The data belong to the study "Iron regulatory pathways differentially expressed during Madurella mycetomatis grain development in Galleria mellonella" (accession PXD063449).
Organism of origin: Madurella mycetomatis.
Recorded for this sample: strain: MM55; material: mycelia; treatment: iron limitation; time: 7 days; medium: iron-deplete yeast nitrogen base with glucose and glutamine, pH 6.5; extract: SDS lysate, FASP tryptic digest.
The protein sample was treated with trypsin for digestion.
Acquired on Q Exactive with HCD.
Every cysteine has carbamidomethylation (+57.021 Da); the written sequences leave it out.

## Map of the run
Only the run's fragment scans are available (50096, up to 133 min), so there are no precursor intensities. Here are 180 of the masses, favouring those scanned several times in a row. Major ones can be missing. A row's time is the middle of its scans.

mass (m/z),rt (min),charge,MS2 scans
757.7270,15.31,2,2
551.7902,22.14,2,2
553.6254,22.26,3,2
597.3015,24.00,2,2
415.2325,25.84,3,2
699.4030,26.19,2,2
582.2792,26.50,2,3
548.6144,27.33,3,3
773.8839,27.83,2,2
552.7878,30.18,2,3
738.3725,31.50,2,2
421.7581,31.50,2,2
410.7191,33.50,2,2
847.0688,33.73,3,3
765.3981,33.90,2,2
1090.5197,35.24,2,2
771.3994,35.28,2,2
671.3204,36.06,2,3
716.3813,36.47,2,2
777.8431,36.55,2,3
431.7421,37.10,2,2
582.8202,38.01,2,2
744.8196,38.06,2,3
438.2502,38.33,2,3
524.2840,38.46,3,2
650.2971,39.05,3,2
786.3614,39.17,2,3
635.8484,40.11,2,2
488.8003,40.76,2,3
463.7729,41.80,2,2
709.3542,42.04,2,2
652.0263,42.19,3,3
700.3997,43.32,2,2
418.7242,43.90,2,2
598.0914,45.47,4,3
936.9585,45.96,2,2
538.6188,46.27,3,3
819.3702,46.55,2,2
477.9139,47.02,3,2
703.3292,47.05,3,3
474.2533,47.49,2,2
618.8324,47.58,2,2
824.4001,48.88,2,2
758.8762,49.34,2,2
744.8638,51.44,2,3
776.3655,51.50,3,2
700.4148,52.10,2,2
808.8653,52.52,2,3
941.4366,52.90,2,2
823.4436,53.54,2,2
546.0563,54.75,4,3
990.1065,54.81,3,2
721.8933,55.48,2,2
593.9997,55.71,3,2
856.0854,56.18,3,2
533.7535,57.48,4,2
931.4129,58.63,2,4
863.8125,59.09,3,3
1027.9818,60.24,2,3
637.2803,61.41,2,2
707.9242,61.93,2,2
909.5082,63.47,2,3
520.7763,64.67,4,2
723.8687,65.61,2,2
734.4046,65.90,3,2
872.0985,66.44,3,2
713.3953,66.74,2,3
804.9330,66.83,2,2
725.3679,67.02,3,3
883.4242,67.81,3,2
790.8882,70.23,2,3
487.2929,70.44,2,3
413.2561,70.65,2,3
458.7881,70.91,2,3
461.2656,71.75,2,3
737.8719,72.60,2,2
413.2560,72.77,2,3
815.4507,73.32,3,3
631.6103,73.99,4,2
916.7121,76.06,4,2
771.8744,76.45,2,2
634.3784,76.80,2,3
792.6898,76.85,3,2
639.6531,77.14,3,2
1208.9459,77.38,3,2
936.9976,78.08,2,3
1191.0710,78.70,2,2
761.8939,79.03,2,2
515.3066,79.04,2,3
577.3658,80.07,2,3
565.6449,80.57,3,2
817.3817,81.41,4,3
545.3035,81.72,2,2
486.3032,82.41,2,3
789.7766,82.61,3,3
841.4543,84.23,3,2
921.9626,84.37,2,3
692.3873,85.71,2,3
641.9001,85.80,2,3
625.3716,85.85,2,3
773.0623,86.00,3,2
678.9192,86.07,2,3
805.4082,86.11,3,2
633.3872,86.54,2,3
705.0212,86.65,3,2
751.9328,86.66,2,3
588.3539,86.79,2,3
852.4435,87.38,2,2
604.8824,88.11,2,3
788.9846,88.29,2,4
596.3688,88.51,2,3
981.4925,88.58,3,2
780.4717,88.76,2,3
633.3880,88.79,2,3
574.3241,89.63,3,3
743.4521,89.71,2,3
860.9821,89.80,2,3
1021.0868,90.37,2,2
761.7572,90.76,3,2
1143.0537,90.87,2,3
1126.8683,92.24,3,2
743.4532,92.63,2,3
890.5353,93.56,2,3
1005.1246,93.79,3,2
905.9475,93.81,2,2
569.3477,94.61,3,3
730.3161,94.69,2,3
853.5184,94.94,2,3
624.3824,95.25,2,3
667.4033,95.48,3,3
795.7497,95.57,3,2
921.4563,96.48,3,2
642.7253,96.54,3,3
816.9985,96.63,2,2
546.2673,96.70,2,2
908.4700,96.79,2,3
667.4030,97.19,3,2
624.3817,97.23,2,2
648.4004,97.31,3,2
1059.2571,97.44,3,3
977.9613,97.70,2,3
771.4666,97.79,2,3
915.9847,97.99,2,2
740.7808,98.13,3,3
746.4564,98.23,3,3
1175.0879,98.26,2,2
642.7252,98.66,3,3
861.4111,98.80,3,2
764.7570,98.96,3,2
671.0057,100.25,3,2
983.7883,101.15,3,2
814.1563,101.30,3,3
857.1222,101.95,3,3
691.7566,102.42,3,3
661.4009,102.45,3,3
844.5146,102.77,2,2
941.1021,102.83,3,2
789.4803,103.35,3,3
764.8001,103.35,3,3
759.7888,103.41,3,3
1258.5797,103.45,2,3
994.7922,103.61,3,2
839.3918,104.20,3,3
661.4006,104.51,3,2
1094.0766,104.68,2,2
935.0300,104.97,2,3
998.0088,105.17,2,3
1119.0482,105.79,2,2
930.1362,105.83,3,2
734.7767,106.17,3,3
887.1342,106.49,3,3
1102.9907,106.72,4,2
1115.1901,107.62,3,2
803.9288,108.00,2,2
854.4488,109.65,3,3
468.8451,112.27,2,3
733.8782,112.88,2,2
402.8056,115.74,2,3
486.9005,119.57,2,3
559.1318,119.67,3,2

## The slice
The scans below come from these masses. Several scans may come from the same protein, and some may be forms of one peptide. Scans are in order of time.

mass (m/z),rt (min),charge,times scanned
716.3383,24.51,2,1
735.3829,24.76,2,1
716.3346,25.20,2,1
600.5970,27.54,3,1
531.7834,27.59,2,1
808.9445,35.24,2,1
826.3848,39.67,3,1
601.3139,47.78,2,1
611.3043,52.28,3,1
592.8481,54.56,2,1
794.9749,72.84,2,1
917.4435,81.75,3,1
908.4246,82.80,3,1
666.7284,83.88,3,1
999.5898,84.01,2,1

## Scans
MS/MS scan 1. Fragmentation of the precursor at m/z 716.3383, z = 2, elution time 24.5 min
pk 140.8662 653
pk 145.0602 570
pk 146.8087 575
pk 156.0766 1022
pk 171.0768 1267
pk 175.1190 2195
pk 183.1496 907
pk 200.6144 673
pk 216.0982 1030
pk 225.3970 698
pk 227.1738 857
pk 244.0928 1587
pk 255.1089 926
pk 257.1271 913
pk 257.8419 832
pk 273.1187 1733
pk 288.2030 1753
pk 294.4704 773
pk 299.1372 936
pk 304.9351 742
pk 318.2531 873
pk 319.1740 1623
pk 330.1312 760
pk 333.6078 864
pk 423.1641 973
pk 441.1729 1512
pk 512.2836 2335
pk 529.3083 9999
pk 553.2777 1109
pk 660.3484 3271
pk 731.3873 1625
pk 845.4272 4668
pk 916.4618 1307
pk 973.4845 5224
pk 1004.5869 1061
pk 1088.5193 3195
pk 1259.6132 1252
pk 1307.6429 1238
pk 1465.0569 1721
What each peak is: 175.1190 -> y1 +R, 319.1740 -> y3 +GS, 529.3083 -> y5 +PI, 660.3484 -> y6 +M, 731.3873 -> y7 +A, 845.4272 -> y8 +N, 916.4618 -> y9 +A, 973.4845 -> y10 +G, 1088.5193 -> y11 +N[+0.9840], 145.0602 -> b2 +SG, 216.0982 -> b3 +A, 273.1187 -> b4 +G, 512.2836 -> y5-NH3, 255.1089 -> b4-H2O, 441.1729 -> b6-H2O, 244.0928 -> GAN[+0.9840] internal
Proposed sequence: SGAGAN[+0.9840]GANAMPIGSR
Estimated confidence: good

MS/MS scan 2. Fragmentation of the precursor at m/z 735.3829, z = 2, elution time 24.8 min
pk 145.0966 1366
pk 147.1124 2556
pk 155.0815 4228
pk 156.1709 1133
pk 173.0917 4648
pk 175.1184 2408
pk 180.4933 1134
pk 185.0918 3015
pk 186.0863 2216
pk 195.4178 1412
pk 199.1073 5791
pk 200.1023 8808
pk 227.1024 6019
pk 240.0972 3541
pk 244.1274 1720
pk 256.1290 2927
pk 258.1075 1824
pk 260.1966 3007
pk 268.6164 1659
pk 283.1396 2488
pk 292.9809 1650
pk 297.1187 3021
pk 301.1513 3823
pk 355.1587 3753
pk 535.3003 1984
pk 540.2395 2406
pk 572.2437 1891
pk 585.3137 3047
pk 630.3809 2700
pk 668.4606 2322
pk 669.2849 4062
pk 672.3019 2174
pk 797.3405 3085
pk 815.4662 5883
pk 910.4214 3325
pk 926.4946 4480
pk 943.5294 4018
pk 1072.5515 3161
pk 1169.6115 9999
What each peak is: 147.1124 -> y1 +K, 260.1966 -> y2 +I, 630.3809 -> y5 +EQL, 815.4662 -> y7 +GQ, 943.5294 -> y8 +Q, 1072.5515 -> y9 +E, 1169.6115 -> y10 +P, 585.3137 -> y10²⁺, 200.1023 -> b3 +GAA, 301.1513 -> b4 +T, 926.4946 -> y8-NH3, 283.1396 -> b4-H2O, 145.0966 -> AT-CO internal, 155.0815 -> AT-H2O internal, 173.0917 -> AT internal, 186.0863 -> QG internal, 199.1073 -> TP internal, 227.1024 -> PE internal, 240.0972 -> EQ-H2O internal, 244.1274 -> AAT internal, 258.1075 -> EQ internal, 355.1587 -> PEQ internal, 540.2395 -> PEQGQ internal, 669.2849 -> PEQGQE internal
Proposed sequence: GAATPEQGQEQLIK
Estimated confidence: firm

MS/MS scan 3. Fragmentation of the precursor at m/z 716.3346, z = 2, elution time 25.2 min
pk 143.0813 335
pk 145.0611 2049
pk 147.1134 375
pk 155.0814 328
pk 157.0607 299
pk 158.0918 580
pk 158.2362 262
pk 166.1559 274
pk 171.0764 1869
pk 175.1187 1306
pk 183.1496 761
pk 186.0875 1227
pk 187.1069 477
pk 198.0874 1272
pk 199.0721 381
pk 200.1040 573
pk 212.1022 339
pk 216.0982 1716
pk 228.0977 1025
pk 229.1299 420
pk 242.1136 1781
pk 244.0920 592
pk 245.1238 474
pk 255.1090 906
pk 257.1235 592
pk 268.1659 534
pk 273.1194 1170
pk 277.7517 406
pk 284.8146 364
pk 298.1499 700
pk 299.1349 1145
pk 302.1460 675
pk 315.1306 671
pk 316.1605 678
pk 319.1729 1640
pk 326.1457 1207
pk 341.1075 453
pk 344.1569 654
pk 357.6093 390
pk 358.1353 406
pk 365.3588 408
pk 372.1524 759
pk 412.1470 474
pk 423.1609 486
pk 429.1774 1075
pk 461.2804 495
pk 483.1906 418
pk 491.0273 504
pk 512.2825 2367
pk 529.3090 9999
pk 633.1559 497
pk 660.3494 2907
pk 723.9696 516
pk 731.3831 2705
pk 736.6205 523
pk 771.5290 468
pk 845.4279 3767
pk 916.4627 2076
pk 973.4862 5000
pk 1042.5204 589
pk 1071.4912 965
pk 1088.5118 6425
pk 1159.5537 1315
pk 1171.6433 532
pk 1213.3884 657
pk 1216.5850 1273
The same precursor as scan 1. Shared peaks include scan 1's y3, y5, y6, y7, y8, y9, y10 and y11.
What each peak is: 175.1187 -> y1 +R, 319.1729 -> y3 +GS, 529.3090 -> y5 +PI, 660.3494 -> y6 +M, 731.3831 -> y7 +A, 845.4279 -> y8 +N, 916.4627 -> y9 +A, 973.4862 -> y10 +G, 1088.5118 -> y11 +N[+0.9840], 1159.5537 -> y12 +A, 1216.5850 -> y13 +G, 145.0611 -> b2 +SG, 216.0982 -> b3 +A, 273.1194 -> b4 +G, 344.1569 -> b5 +A, 158.0918 -> y1-NH3, 245.1238 -> y2-NH3, 302.1460 -> y3-NH3, 512.2825 -> y5-NH3, 1071.4912 -> y11-NH3, 198.0874 -> b3-H2O, 255.1090 -> b4-H2O, 326.1457 -> b5-H2O, 316.1605 -> a5, 186.0875 -> AN internal, 200.1040 -> AGA internal, 244.0920 -> GAN[+0.9840] internal, 257.1235 -> ANA internal, 268.1659 -> PIG internal, 315.1306 -> AGAN[+0.9840] internal, 358.1353 -> N[+0.9840]GAN internal
Proposed sequence: SGAGAN[+0.9840]GANAMPIGSR
Estimated confidence: firm

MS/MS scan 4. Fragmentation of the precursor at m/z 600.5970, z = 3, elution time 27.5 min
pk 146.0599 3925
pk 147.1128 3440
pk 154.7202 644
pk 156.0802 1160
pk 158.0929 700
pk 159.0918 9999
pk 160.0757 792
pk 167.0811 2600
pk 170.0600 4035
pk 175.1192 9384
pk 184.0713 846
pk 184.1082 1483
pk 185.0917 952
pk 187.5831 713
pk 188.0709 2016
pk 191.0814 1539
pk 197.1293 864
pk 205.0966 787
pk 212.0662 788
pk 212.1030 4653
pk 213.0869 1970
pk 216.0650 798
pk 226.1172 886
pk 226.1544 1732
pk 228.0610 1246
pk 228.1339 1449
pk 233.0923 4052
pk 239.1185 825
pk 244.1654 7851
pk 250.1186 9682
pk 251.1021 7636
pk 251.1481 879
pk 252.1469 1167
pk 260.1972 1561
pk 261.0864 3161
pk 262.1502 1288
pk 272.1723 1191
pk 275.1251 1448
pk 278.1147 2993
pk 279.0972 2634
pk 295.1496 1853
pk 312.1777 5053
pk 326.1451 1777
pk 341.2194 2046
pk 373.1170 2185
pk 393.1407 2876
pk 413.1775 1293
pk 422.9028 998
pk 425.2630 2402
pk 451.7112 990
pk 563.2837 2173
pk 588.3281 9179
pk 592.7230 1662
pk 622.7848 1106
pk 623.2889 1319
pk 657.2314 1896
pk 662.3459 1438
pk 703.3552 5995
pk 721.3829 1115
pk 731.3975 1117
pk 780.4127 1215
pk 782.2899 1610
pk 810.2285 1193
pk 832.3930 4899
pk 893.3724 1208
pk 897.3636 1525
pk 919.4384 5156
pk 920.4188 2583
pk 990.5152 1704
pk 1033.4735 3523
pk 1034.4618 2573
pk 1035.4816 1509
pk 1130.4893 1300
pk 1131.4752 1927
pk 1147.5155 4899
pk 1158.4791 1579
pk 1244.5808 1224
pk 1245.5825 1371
What each peak is: 175.1192 -> y1 +R, 312.1777 -> y2 +H, 425.2630 -> y3 +I, 588.3281 -> y4 +Y, 703.3552 -> y5 +D, 832.3930 -> y6 +E, 919.4384 -> y7 +S, 1033.4735 -> y8 +N, 1147.5155 -> y9 +N, 1244.5808 -> y10 +P, 622.7848 -> y10²⁺, 278.1147 -> b2 +NY, 393.1407 -> b3 +D, 158.0929 -> y1-NH3, 295.1496 -> y2-NH3, 451.7112 -> y7-NH3²⁺, 1130.4893 -> y9-NH3, 261.0864 -> b2-NH3, 250.1186 -> a2, 326.1451 -> PNN internal, 413.1775 -> PNNS internal, 623.2889 -> y10²⁺ 13C, 1245.5825 -> y10 13C
Proposed sequence: NYDYPNNSEDYIHR
Estimated confidence: good

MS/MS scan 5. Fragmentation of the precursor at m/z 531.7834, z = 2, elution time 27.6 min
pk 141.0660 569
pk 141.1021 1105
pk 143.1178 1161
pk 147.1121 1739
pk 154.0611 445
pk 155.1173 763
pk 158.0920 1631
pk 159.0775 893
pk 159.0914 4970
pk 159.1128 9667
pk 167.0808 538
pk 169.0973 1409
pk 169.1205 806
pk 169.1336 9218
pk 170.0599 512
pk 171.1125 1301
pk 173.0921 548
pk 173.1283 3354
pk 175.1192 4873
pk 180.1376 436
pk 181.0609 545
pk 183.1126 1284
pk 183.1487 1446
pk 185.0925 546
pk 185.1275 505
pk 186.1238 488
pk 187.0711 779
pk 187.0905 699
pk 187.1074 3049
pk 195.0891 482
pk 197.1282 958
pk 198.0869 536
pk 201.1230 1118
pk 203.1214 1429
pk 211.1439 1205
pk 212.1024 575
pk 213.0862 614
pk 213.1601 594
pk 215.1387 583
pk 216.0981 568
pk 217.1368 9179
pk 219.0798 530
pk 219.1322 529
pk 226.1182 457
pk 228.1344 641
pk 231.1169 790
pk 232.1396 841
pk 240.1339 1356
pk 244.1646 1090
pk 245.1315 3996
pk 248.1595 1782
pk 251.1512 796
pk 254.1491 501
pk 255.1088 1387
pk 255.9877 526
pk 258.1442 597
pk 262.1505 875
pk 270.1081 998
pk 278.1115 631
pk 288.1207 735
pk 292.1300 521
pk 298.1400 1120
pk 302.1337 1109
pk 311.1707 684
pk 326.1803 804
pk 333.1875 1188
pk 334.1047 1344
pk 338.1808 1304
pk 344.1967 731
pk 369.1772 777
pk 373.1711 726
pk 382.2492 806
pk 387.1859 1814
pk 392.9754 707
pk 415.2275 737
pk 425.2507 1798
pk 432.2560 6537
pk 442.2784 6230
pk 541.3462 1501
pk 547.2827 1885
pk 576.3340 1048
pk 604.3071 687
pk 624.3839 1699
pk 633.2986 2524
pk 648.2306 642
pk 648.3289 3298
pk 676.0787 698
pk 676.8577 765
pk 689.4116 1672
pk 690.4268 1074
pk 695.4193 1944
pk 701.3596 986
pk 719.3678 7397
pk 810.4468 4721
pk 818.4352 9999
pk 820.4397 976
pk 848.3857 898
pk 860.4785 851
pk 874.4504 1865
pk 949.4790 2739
What each peak is: 175.1192 -> y1 +R, 262.1505 -> y2 +S, 333.1875 -> y3 +A, 432.2560 -> y4 +V, 547.2827 -> y5 +D, 648.3289 -> y6 +T, 719.3678 -> y7 +A, 818.4352 -> y8 +V, 949.4790 -> y9 +M, 245.1315 -> b2 +IM, 344.1967 -> b3 +V, 158.0920 -> y1-NH3, 415.2275 -> y4-NH3, 701.3596 -> y7-H2O, 217.1368 -> a2, 240.1339 -> VAS-H2O internal, 258.1442 -> VAS internal, 270.1081 -> ATD-H2O internal, 288.1207 -> ATD internal, 373.1711 -> DVAS internal, 387.1859 -> VATD internal
Proposed sequence: IMVATDVASR
Estimated confidence: firm

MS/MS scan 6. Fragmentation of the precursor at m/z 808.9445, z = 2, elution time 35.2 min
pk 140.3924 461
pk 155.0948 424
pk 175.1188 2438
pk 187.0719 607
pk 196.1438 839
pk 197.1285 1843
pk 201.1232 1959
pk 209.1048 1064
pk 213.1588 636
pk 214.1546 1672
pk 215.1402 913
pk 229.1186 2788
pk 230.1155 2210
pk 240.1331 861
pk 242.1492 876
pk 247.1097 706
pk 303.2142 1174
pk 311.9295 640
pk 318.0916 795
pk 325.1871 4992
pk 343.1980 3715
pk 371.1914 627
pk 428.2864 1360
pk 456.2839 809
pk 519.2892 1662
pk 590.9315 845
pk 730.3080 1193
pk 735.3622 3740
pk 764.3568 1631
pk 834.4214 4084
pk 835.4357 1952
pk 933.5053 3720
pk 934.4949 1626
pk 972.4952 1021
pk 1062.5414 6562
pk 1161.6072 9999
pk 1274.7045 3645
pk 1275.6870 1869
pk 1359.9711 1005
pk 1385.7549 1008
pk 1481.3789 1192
What each peak is: 175.1188 -> y1 +R, 303.2142 -> y2 +K, 519.2892 -> y4 +SE, 735.3622 -> y6 +SE, 834.4214 -> y7 +V, 933.5053 -> y8 +V, 1062.5414 -> y9 +E, 1161.6072 -> y10 +V, 1274.7045 -> y11 +I, 215.1402 -> b2 +IT, 343.1980 -> b3 +Q, 456.2839 -> b4 +I, 197.1285 -> b2-H2O, 325.1871 -> b3-H2O, 428.2864 -> a4, 201.1232 -> VE-CO internal, 213.1588 -> IV internal, 214.1546 -> QI-CO internal, 229.1186 -> VE internal, 230.1155 -> TQ internal, 242.1492 -> QI internal
Proposed sequence: ITQIVEVVSESEKR
Estimated confidence: firm

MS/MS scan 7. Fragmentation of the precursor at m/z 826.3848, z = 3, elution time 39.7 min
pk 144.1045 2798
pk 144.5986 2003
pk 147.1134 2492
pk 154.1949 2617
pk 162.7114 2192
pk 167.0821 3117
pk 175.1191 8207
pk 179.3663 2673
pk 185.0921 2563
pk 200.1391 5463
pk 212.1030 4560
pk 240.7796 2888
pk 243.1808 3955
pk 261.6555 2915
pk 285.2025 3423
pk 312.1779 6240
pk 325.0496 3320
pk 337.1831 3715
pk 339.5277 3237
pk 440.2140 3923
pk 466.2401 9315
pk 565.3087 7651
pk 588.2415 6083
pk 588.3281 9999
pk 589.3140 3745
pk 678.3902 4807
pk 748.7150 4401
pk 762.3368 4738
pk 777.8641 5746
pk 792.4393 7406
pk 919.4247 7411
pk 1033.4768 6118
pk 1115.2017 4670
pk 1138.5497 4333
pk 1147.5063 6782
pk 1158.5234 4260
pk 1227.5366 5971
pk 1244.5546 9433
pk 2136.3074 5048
Relative to scan 4, the neutral mass is about 677.36 Da heavier. Shared peaks include that scan's y1, y2, y4, y7, y8, y9 and y10.
What each peak is: 175.1191 -> y1 +R, 312.1779 -> y2 +H, 588.3281 -> y4 +YI, 919.4247 -> y7 +SED, 1033.4768 -> y8 +N, 1147.5063 -> y9 +N, 1244.5546 -> y10 +P, 466.2401 -> b4, 565.3087 -> b5 +V, 678.3902 -> b6 +L, 792.4393 -> b7 +N, 1227.5366 -> y10-NH3, 200.1391 -> a2, 212.1030 -> PN internal
Proposed sequence: NITHVLNYDYPNNSEDYIHR
Estimated confidence: firm

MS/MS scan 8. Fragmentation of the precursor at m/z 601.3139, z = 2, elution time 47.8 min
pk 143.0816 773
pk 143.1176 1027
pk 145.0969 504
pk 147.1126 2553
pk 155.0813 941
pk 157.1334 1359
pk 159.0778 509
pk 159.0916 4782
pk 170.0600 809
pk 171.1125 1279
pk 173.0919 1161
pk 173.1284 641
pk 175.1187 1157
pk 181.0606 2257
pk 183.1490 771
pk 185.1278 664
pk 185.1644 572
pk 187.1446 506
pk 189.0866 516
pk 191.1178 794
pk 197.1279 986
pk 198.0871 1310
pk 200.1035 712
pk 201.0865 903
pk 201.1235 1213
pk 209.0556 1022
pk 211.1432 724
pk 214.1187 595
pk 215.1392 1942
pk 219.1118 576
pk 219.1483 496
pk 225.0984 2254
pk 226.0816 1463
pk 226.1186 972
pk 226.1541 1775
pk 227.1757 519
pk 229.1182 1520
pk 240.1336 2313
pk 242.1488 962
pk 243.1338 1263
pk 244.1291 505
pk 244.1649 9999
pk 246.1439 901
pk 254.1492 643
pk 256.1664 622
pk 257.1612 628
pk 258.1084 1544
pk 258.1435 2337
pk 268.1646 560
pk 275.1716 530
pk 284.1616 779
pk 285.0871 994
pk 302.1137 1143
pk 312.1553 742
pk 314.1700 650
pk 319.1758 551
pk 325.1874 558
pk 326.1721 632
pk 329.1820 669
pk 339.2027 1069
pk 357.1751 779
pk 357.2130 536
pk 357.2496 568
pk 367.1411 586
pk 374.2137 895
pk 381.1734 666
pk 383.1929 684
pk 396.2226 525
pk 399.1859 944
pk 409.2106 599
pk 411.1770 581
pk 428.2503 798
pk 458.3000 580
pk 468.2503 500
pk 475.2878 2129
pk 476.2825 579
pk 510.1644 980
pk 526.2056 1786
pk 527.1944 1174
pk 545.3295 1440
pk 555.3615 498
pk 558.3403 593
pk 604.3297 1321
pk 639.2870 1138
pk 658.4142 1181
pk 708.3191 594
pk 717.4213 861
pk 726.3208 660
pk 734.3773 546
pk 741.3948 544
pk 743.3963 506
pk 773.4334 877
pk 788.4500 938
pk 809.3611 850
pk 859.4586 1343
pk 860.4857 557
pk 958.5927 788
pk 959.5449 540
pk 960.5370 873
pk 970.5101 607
What each peak is: 147.1126 -> y1 +K, 244.1649 -> y2 +P, 357.2496 -> y3 +L, 458.3000 -> y4 +T, 545.3295 -> y5 +S, 658.4142 -> y6 +L, 773.4334 -> y7 +D, 226.1541 -> y2-H2O, 225.0984 -> b2-H2O, 226.0816 -> b2-NH3, 411.1770 -> b3-H2O, 526.2056 -> b4-H2O, 527.1944 -> b4-NH3, 639.2870 -> b5-H2O, 726.3208 -> b6-H2O, 159.0916 -> W immonium
Proposed sequence: QNWDLSTLPK
Estimated confidence: firm

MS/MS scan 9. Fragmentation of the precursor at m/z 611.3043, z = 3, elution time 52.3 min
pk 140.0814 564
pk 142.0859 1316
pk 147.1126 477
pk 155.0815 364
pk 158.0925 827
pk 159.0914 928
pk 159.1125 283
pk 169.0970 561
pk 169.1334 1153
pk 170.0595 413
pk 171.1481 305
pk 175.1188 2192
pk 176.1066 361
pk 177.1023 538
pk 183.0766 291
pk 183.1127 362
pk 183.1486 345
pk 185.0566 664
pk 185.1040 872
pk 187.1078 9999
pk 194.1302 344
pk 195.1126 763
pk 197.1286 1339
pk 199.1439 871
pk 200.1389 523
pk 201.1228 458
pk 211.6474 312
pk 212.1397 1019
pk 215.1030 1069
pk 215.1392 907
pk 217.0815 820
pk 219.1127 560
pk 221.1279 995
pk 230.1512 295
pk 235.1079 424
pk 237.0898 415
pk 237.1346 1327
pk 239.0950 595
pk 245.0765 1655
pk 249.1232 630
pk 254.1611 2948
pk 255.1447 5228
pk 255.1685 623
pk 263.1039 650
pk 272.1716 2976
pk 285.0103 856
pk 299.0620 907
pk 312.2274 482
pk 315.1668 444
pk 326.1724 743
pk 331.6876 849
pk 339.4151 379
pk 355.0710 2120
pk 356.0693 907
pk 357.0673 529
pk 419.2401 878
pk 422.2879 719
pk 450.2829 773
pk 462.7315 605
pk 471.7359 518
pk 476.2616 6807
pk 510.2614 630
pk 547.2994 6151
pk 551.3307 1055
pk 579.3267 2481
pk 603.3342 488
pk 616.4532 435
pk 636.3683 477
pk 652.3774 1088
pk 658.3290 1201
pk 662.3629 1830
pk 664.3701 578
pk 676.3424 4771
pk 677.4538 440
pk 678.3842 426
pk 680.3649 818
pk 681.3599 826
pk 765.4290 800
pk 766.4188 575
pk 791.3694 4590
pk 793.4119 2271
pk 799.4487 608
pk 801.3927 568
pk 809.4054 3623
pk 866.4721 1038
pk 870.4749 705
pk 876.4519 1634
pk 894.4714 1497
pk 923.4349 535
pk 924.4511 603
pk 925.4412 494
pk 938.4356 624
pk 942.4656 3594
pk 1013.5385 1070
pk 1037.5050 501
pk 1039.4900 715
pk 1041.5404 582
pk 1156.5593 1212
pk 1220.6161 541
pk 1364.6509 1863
What each peak is: 175.1188 -> y1 +R, 272.1716 -> y2 +P, 419.2401 -> y3 +F, 476.2616 -> y4 +G, 547.2994 -> y5 +A, 676.3424 -> y6 +E, 791.3694 -> y7 +D, 938.4356 -> y8 +F, 1039.4900 -> y9 +T, 1364.6509 -> y12 +PVE, 809.4054 -> y14²⁺ +PR, 215.1030 -> b2 +DV, 894.4714 -> b8, 1041.5404 -> b9 +F, 1156.5593 -> b10 +D, 158.0925 -> y1-NH3, 254.1611 -> y2-H2O, 255.1447 -> y2-NH3, 658.3290 -> y6-H2O, 876.4519 -> b8-H2O, 187.1078 -> a2, 866.4721 -> a8, 1013.5385 -> a9, 169.1334 -> VP-CO internal, 197.1286 -> VP internal, 217.0815 -> DE-CO internal, 221.1279 -> TF-CO internal, 235.1079 -> FD-CO internal, 245.0765 -> DE internal, 249.1232 -> TF internal, 263.1039 -> FD internal, 326.1724 -> PVE internal, 450.2829 -> VPRP internal, 579.3267 -> PRPVE internal
Proposed sequence: DVPRPVETFDEAGFPR
Estimated confidence: firm

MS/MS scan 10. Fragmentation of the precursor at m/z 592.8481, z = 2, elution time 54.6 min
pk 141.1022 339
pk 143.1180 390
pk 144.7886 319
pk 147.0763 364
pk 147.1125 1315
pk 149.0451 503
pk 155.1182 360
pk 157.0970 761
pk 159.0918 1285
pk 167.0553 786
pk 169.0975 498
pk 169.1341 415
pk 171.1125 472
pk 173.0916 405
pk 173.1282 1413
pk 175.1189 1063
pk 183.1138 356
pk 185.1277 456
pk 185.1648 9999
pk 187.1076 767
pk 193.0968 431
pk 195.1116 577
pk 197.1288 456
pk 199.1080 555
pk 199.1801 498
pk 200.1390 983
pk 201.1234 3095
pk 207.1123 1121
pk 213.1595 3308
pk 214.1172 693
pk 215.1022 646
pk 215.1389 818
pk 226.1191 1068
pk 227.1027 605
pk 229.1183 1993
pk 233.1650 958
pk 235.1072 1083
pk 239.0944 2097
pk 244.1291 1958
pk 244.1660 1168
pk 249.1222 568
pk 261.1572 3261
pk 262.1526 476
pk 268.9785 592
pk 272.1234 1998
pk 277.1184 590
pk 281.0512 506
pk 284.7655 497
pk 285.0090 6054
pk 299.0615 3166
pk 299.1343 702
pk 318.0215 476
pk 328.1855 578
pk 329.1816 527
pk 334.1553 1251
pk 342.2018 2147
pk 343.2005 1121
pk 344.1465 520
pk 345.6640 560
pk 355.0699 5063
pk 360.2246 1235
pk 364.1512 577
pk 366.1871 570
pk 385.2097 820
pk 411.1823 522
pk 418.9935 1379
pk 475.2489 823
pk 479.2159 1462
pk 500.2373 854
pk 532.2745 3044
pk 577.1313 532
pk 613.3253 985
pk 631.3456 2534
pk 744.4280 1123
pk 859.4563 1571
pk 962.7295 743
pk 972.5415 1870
What each peak is: 147.1125 -> y1 +K, 261.1572 -> y2 +N, 360.2246 -> y3 +V, 475.2489 -> y4 +D, 532.2745 -> y5 +G, 631.3456 -> y6 +V, 744.4280 -> y7 +I, 859.4563 -> y8 +D, 972.5415 -> y9 +L, 213.1595 -> b2 +VI, 244.1291 -> y2-NH3, 343.2005 -> y3-NH3, 613.3253 -> y6-H2O, 185.1648 -> a2, 272.1234 -> VGD internal, 328.1855 -> DIV internal, 342.2018 -> ILD internal, 385.2097 -> DIVG internal
Proposed sequence: VILDIVGDVNK
Estimated confidence: firm

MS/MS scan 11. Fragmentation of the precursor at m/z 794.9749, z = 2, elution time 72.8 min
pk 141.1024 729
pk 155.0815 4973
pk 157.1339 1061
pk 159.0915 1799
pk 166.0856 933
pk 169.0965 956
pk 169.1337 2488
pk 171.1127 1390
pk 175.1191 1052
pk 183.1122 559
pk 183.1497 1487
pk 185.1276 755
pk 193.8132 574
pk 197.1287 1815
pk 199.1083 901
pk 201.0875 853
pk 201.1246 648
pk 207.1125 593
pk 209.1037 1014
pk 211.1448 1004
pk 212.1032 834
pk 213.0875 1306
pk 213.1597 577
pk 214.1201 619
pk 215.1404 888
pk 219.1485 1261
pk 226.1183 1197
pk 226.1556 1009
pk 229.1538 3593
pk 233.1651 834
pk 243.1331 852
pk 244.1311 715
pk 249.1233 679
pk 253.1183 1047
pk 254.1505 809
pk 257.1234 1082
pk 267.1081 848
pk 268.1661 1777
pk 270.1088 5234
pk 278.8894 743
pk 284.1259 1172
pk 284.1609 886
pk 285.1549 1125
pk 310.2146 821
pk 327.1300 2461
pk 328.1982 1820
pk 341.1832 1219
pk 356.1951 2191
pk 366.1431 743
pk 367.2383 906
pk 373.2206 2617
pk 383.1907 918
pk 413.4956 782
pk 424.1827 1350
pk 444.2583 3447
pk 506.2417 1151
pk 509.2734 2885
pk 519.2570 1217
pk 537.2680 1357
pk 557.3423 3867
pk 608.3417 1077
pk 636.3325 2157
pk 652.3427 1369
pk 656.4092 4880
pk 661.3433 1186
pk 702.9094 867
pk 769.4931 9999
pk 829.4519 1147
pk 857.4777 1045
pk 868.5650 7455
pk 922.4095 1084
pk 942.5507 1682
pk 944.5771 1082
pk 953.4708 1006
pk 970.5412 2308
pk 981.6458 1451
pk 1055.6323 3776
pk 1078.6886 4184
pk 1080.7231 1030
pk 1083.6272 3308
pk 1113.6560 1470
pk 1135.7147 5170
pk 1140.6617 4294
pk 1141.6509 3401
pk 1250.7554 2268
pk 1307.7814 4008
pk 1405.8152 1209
What each peak is: 175.1191 -> y1 +R, 373.2206 -> y3 +PT, 444.2583 -> y4 +A, 557.3423 -> y5 +L, 656.4092 -> y6 +V, 769.4931 -> y7 +L, 868.5650 -> y8 +V, 981.6458 -> y9 +I, 1078.6886 -> y10 +P, 1135.7147 -> y11 +G, 1250.7554 -> y12 +D, 1307.7814 -> y13 +G, 702.9094 -> y14²⁺ +P, 185.1276 -> b2 +LA, 356.1951 -> y3-NH3, 157.1339 -> a2, 226.1183 -> APG internal, 268.1661 -> GPI internal, 270.1088 -> PGD internal, 310.2146 -> PIV internal, 327.1300 -> PGDG internal, 383.1907 -> DGPI internal, 424.1827 -> PGDGP internal, 537.2680 -> PGDGPI internal
Proposed sequence: LAPGDGPIVLVLAPTR
Estimated confidence: firm

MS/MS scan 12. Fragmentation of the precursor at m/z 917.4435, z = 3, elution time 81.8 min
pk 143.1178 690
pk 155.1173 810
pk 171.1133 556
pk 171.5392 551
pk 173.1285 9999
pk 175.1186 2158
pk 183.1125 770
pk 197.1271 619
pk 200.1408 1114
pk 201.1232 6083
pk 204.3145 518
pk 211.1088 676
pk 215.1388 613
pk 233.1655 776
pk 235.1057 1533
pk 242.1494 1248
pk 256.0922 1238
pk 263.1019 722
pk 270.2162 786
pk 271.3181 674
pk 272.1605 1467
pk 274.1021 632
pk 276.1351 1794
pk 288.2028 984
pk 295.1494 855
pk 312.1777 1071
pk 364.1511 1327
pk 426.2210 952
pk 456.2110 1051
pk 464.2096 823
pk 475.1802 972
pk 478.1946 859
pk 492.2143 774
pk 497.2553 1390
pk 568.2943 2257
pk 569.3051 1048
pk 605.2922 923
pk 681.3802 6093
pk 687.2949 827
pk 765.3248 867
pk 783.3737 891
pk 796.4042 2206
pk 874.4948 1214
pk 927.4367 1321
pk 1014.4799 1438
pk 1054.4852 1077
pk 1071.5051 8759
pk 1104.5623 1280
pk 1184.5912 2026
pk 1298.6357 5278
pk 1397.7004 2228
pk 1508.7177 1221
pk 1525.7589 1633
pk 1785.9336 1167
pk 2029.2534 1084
What each peak is: 175.1186 -> y1 +R, 312.1777 -> y2 +H, 426.2210 -> y3 +N, 497.2553 -> y4 +A, 568.2943 -> y5 +A, 681.3802 -> y6 +L, 796.4042 -> y7 +D, 927.4367 -> y8 +M, 1014.4799 -> y9 +S, 1071.5051 -> y10 +G, 1184.5912 -> y11 +I, 1298.6357 -> y12 +N, 1397.7004 -> y13 +V, 1525.7589 -> y14 +Q, 1785.9336 -> y16 +FI, 201.1232 -> b2 +SL, 272.1605 -> b3 +A, 295.1494 -> y2-NH3, 276.1351 -> y5-NH3²⁺, 1054.4852 -> y10-NH3, 1508.7177 -> y14-NH3, 183.1125 -> b2-H2O, 456.2110 -> b5-H2O, 173.1285 -> a2, 143.1178 -> IG-CO internal, 171.1133 -> IG internal, 235.1057 -> DF-CO internal, 242.1494 -> IQ internal, 256.0922 -> ASD-H2O internal, 263.1019 -> DF internal, 274.1021 -> ASD internal, 364.1511 -> TDF internal, 478.1946 -> SDFQ internal
Proposed sequence: SLASDFQTDFIQVNIGSMDLAANHR
Estimated confidence: firm

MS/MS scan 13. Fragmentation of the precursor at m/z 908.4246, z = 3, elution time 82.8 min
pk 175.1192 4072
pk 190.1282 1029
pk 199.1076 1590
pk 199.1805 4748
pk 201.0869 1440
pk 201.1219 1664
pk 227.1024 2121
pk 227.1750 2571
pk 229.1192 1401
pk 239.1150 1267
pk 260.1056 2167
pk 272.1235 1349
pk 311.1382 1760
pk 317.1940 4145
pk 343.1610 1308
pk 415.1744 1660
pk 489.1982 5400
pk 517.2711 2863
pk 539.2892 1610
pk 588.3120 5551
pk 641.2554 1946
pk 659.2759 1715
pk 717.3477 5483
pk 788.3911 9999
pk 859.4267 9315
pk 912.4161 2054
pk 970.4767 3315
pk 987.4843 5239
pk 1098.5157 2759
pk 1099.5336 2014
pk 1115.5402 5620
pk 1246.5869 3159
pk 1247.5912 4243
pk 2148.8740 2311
What each peak is: 175.1192 -> y1 +R, 317.1940 -> y3 +AA, 517.2711 -> y5 +AE, 588.3120 -> y6 +A, 717.3477 -> y7 +E, 788.3911 -> y8 +A, 859.4267 -> y9 +A, 987.4843 -> y10 +Q, 1115.5402 -> y11 +Q, 1246.5869 -> y12 +M, 227.1750 -> b2 +LI, 912.4161 -> b9, 1098.5157 -> y11-NH3, 199.1805 -> a2, 199.1076 -> TP internal, 201.0869 -> AE internal, 227.1024 -> PE internal, 260.1056 -> MQ internal, 272.1235 -> AAE internal, 343.1610 -> AAEA internal, 489.1982 -> PEFD internal, 1247.5912 -> y12 13C
Proposed sequence: LIAGDDTPEFDSTLMQQAAEAAEAAR at M+2
Estimated confidence: good

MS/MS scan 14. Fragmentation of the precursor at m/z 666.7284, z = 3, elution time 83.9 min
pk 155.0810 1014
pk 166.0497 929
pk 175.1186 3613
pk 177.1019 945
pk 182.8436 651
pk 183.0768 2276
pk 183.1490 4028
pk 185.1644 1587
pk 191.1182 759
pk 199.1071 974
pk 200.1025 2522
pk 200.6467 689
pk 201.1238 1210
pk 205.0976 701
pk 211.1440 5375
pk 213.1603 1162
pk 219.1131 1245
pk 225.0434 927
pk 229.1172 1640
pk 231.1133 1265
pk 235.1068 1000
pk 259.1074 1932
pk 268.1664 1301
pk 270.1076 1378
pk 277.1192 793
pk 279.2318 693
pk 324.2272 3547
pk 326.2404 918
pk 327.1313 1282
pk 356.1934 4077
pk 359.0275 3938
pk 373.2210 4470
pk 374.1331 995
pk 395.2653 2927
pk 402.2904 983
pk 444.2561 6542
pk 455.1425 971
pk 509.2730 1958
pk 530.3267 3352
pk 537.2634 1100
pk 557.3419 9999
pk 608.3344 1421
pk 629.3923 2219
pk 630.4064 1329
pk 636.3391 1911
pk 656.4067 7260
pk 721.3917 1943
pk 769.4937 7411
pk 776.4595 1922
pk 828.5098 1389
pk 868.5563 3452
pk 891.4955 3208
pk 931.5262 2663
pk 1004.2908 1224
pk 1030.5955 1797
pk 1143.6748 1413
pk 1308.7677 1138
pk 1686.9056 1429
Relative to scan 11, the neutral mass is about 409.23 Da heavier. Shared peaks include that scan's y1, y3, y4, y5, y6, y7 and y8.
What each peak is: 175.1186 -> y1 +R, 373.2210 -> y3 +PT, 444.2561 -> y4 +A, 557.3419 -> y5 +L, 656.4067 -> y6 +V, 769.4937 -> y7 +L, 868.5563 -> y8 +V, 200.1025 -> b2 +AQ, 356.1934 -> y3-NH3, 183.0768 -> b2-NH3, 268.1664 -> GPI internal, 270.1076 -> PGD internal, 324.2272 -> PLL internal, 327.1313 -> PGDG internal, 395.2653 -> PLLA internal, 537.2634 -> PGDGPI internal
Proposed sequence: AQPLLAPGDGPIVLVLAPTR
Estimated confidence: good

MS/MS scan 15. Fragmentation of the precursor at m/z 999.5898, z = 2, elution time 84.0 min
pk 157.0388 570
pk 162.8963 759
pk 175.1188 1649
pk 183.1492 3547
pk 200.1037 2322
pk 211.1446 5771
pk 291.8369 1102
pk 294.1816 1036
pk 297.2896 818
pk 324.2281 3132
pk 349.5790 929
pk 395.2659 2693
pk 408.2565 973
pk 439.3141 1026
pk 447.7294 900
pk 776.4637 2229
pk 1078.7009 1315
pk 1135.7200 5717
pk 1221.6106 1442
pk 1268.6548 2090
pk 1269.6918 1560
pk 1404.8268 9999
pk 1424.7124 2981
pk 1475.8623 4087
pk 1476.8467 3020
Compared with scan 11, the neutral mass is about 409.23 Da heavier. Shared peaks include scan 11's y1, y10 and y11.
What each peak is: 175.1188 -> y1 +R, 1078.7009 -> y10, 1135.7200 -> y11 +G, 1404.8268 -> y14 +PGD, 1475.8623 -> y15 +A, 200.1037 -> b2 +AQ, 183.1492 -> PL-CO internal, 211.1446 -> PL internal, 324.2281 -> PLL internal, 395.2659 -> PLLA internal
Proposed sequence: AQPLLAPGDGPIVLVLAPTR
Estimated confidence: good

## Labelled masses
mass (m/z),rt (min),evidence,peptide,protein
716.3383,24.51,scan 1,SGAGAN[+0.9840]GANAMPIGSR,RNA helicase (A0A175W852)
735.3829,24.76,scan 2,GAATPEQGQEQLIK,Transcription factor hoxa13 (A0A175WFH4)
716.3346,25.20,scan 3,SGAGAN[+0.9840]GANAMPIGSR,RNA helicase (A0A175W852)
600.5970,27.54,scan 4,NYDYPNNSEDYIHR,RNA helicase (A0A175W852)
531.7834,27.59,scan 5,IMVATDVASR,RNA helicase (A0A175W852)
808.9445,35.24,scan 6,ITQIVEVVSESEKR,RNA helicase (A0A175W852)
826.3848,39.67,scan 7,NITHVLNYDYPNNSEDYIHR,RNA helicase (A0A175W852)
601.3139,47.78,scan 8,QNWDLSTLPK,RNA helicase (A0A175W852)
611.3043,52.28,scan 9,DVPRPVETFDEAGFPR,RNA helicase (A0A175W852)
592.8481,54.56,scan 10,VILDIVGDVNK,Transcription factor hoxa13 (A0A175WFH4)
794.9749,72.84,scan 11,LAPGDGPIVLVLAPTR,RNA helicase (A0A175W852)
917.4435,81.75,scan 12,SLASDFQTDFIQVNIGSMDLAANHR,RNA helicase (A0A175W852)
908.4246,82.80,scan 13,LIAGDDTPEFDSTLMQQAAEAAEAAR at M+2,Transcription factor hoxa13 (A0A175WFH4)
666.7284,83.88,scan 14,AQPLLAPGDGPIVLVLAPTR,RNA helicase (A0A175W852)
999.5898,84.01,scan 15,AQPLLAPGDGPIVLVLAPTR,RNA helicase (A0A175W852)

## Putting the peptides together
- Scans 1, 3, 4, 5, 6, 7, 8, 9, 11, 12, 14 and 15: 10 peptides of RNA helicase (MMYC01_203321, A0A175W852). These scans cover residues 76-85, 120-135, 190-209, 320-358, 428-437, 443-462 and 535-550 of its 552 residues.
- Scans 2, 10 and 13: 3 peptides of Transcription factor hoxa13 (MMYC01_201822, A0A175WFH4). These scans cover residues 456-480 and 611-636 of its 1248 residues.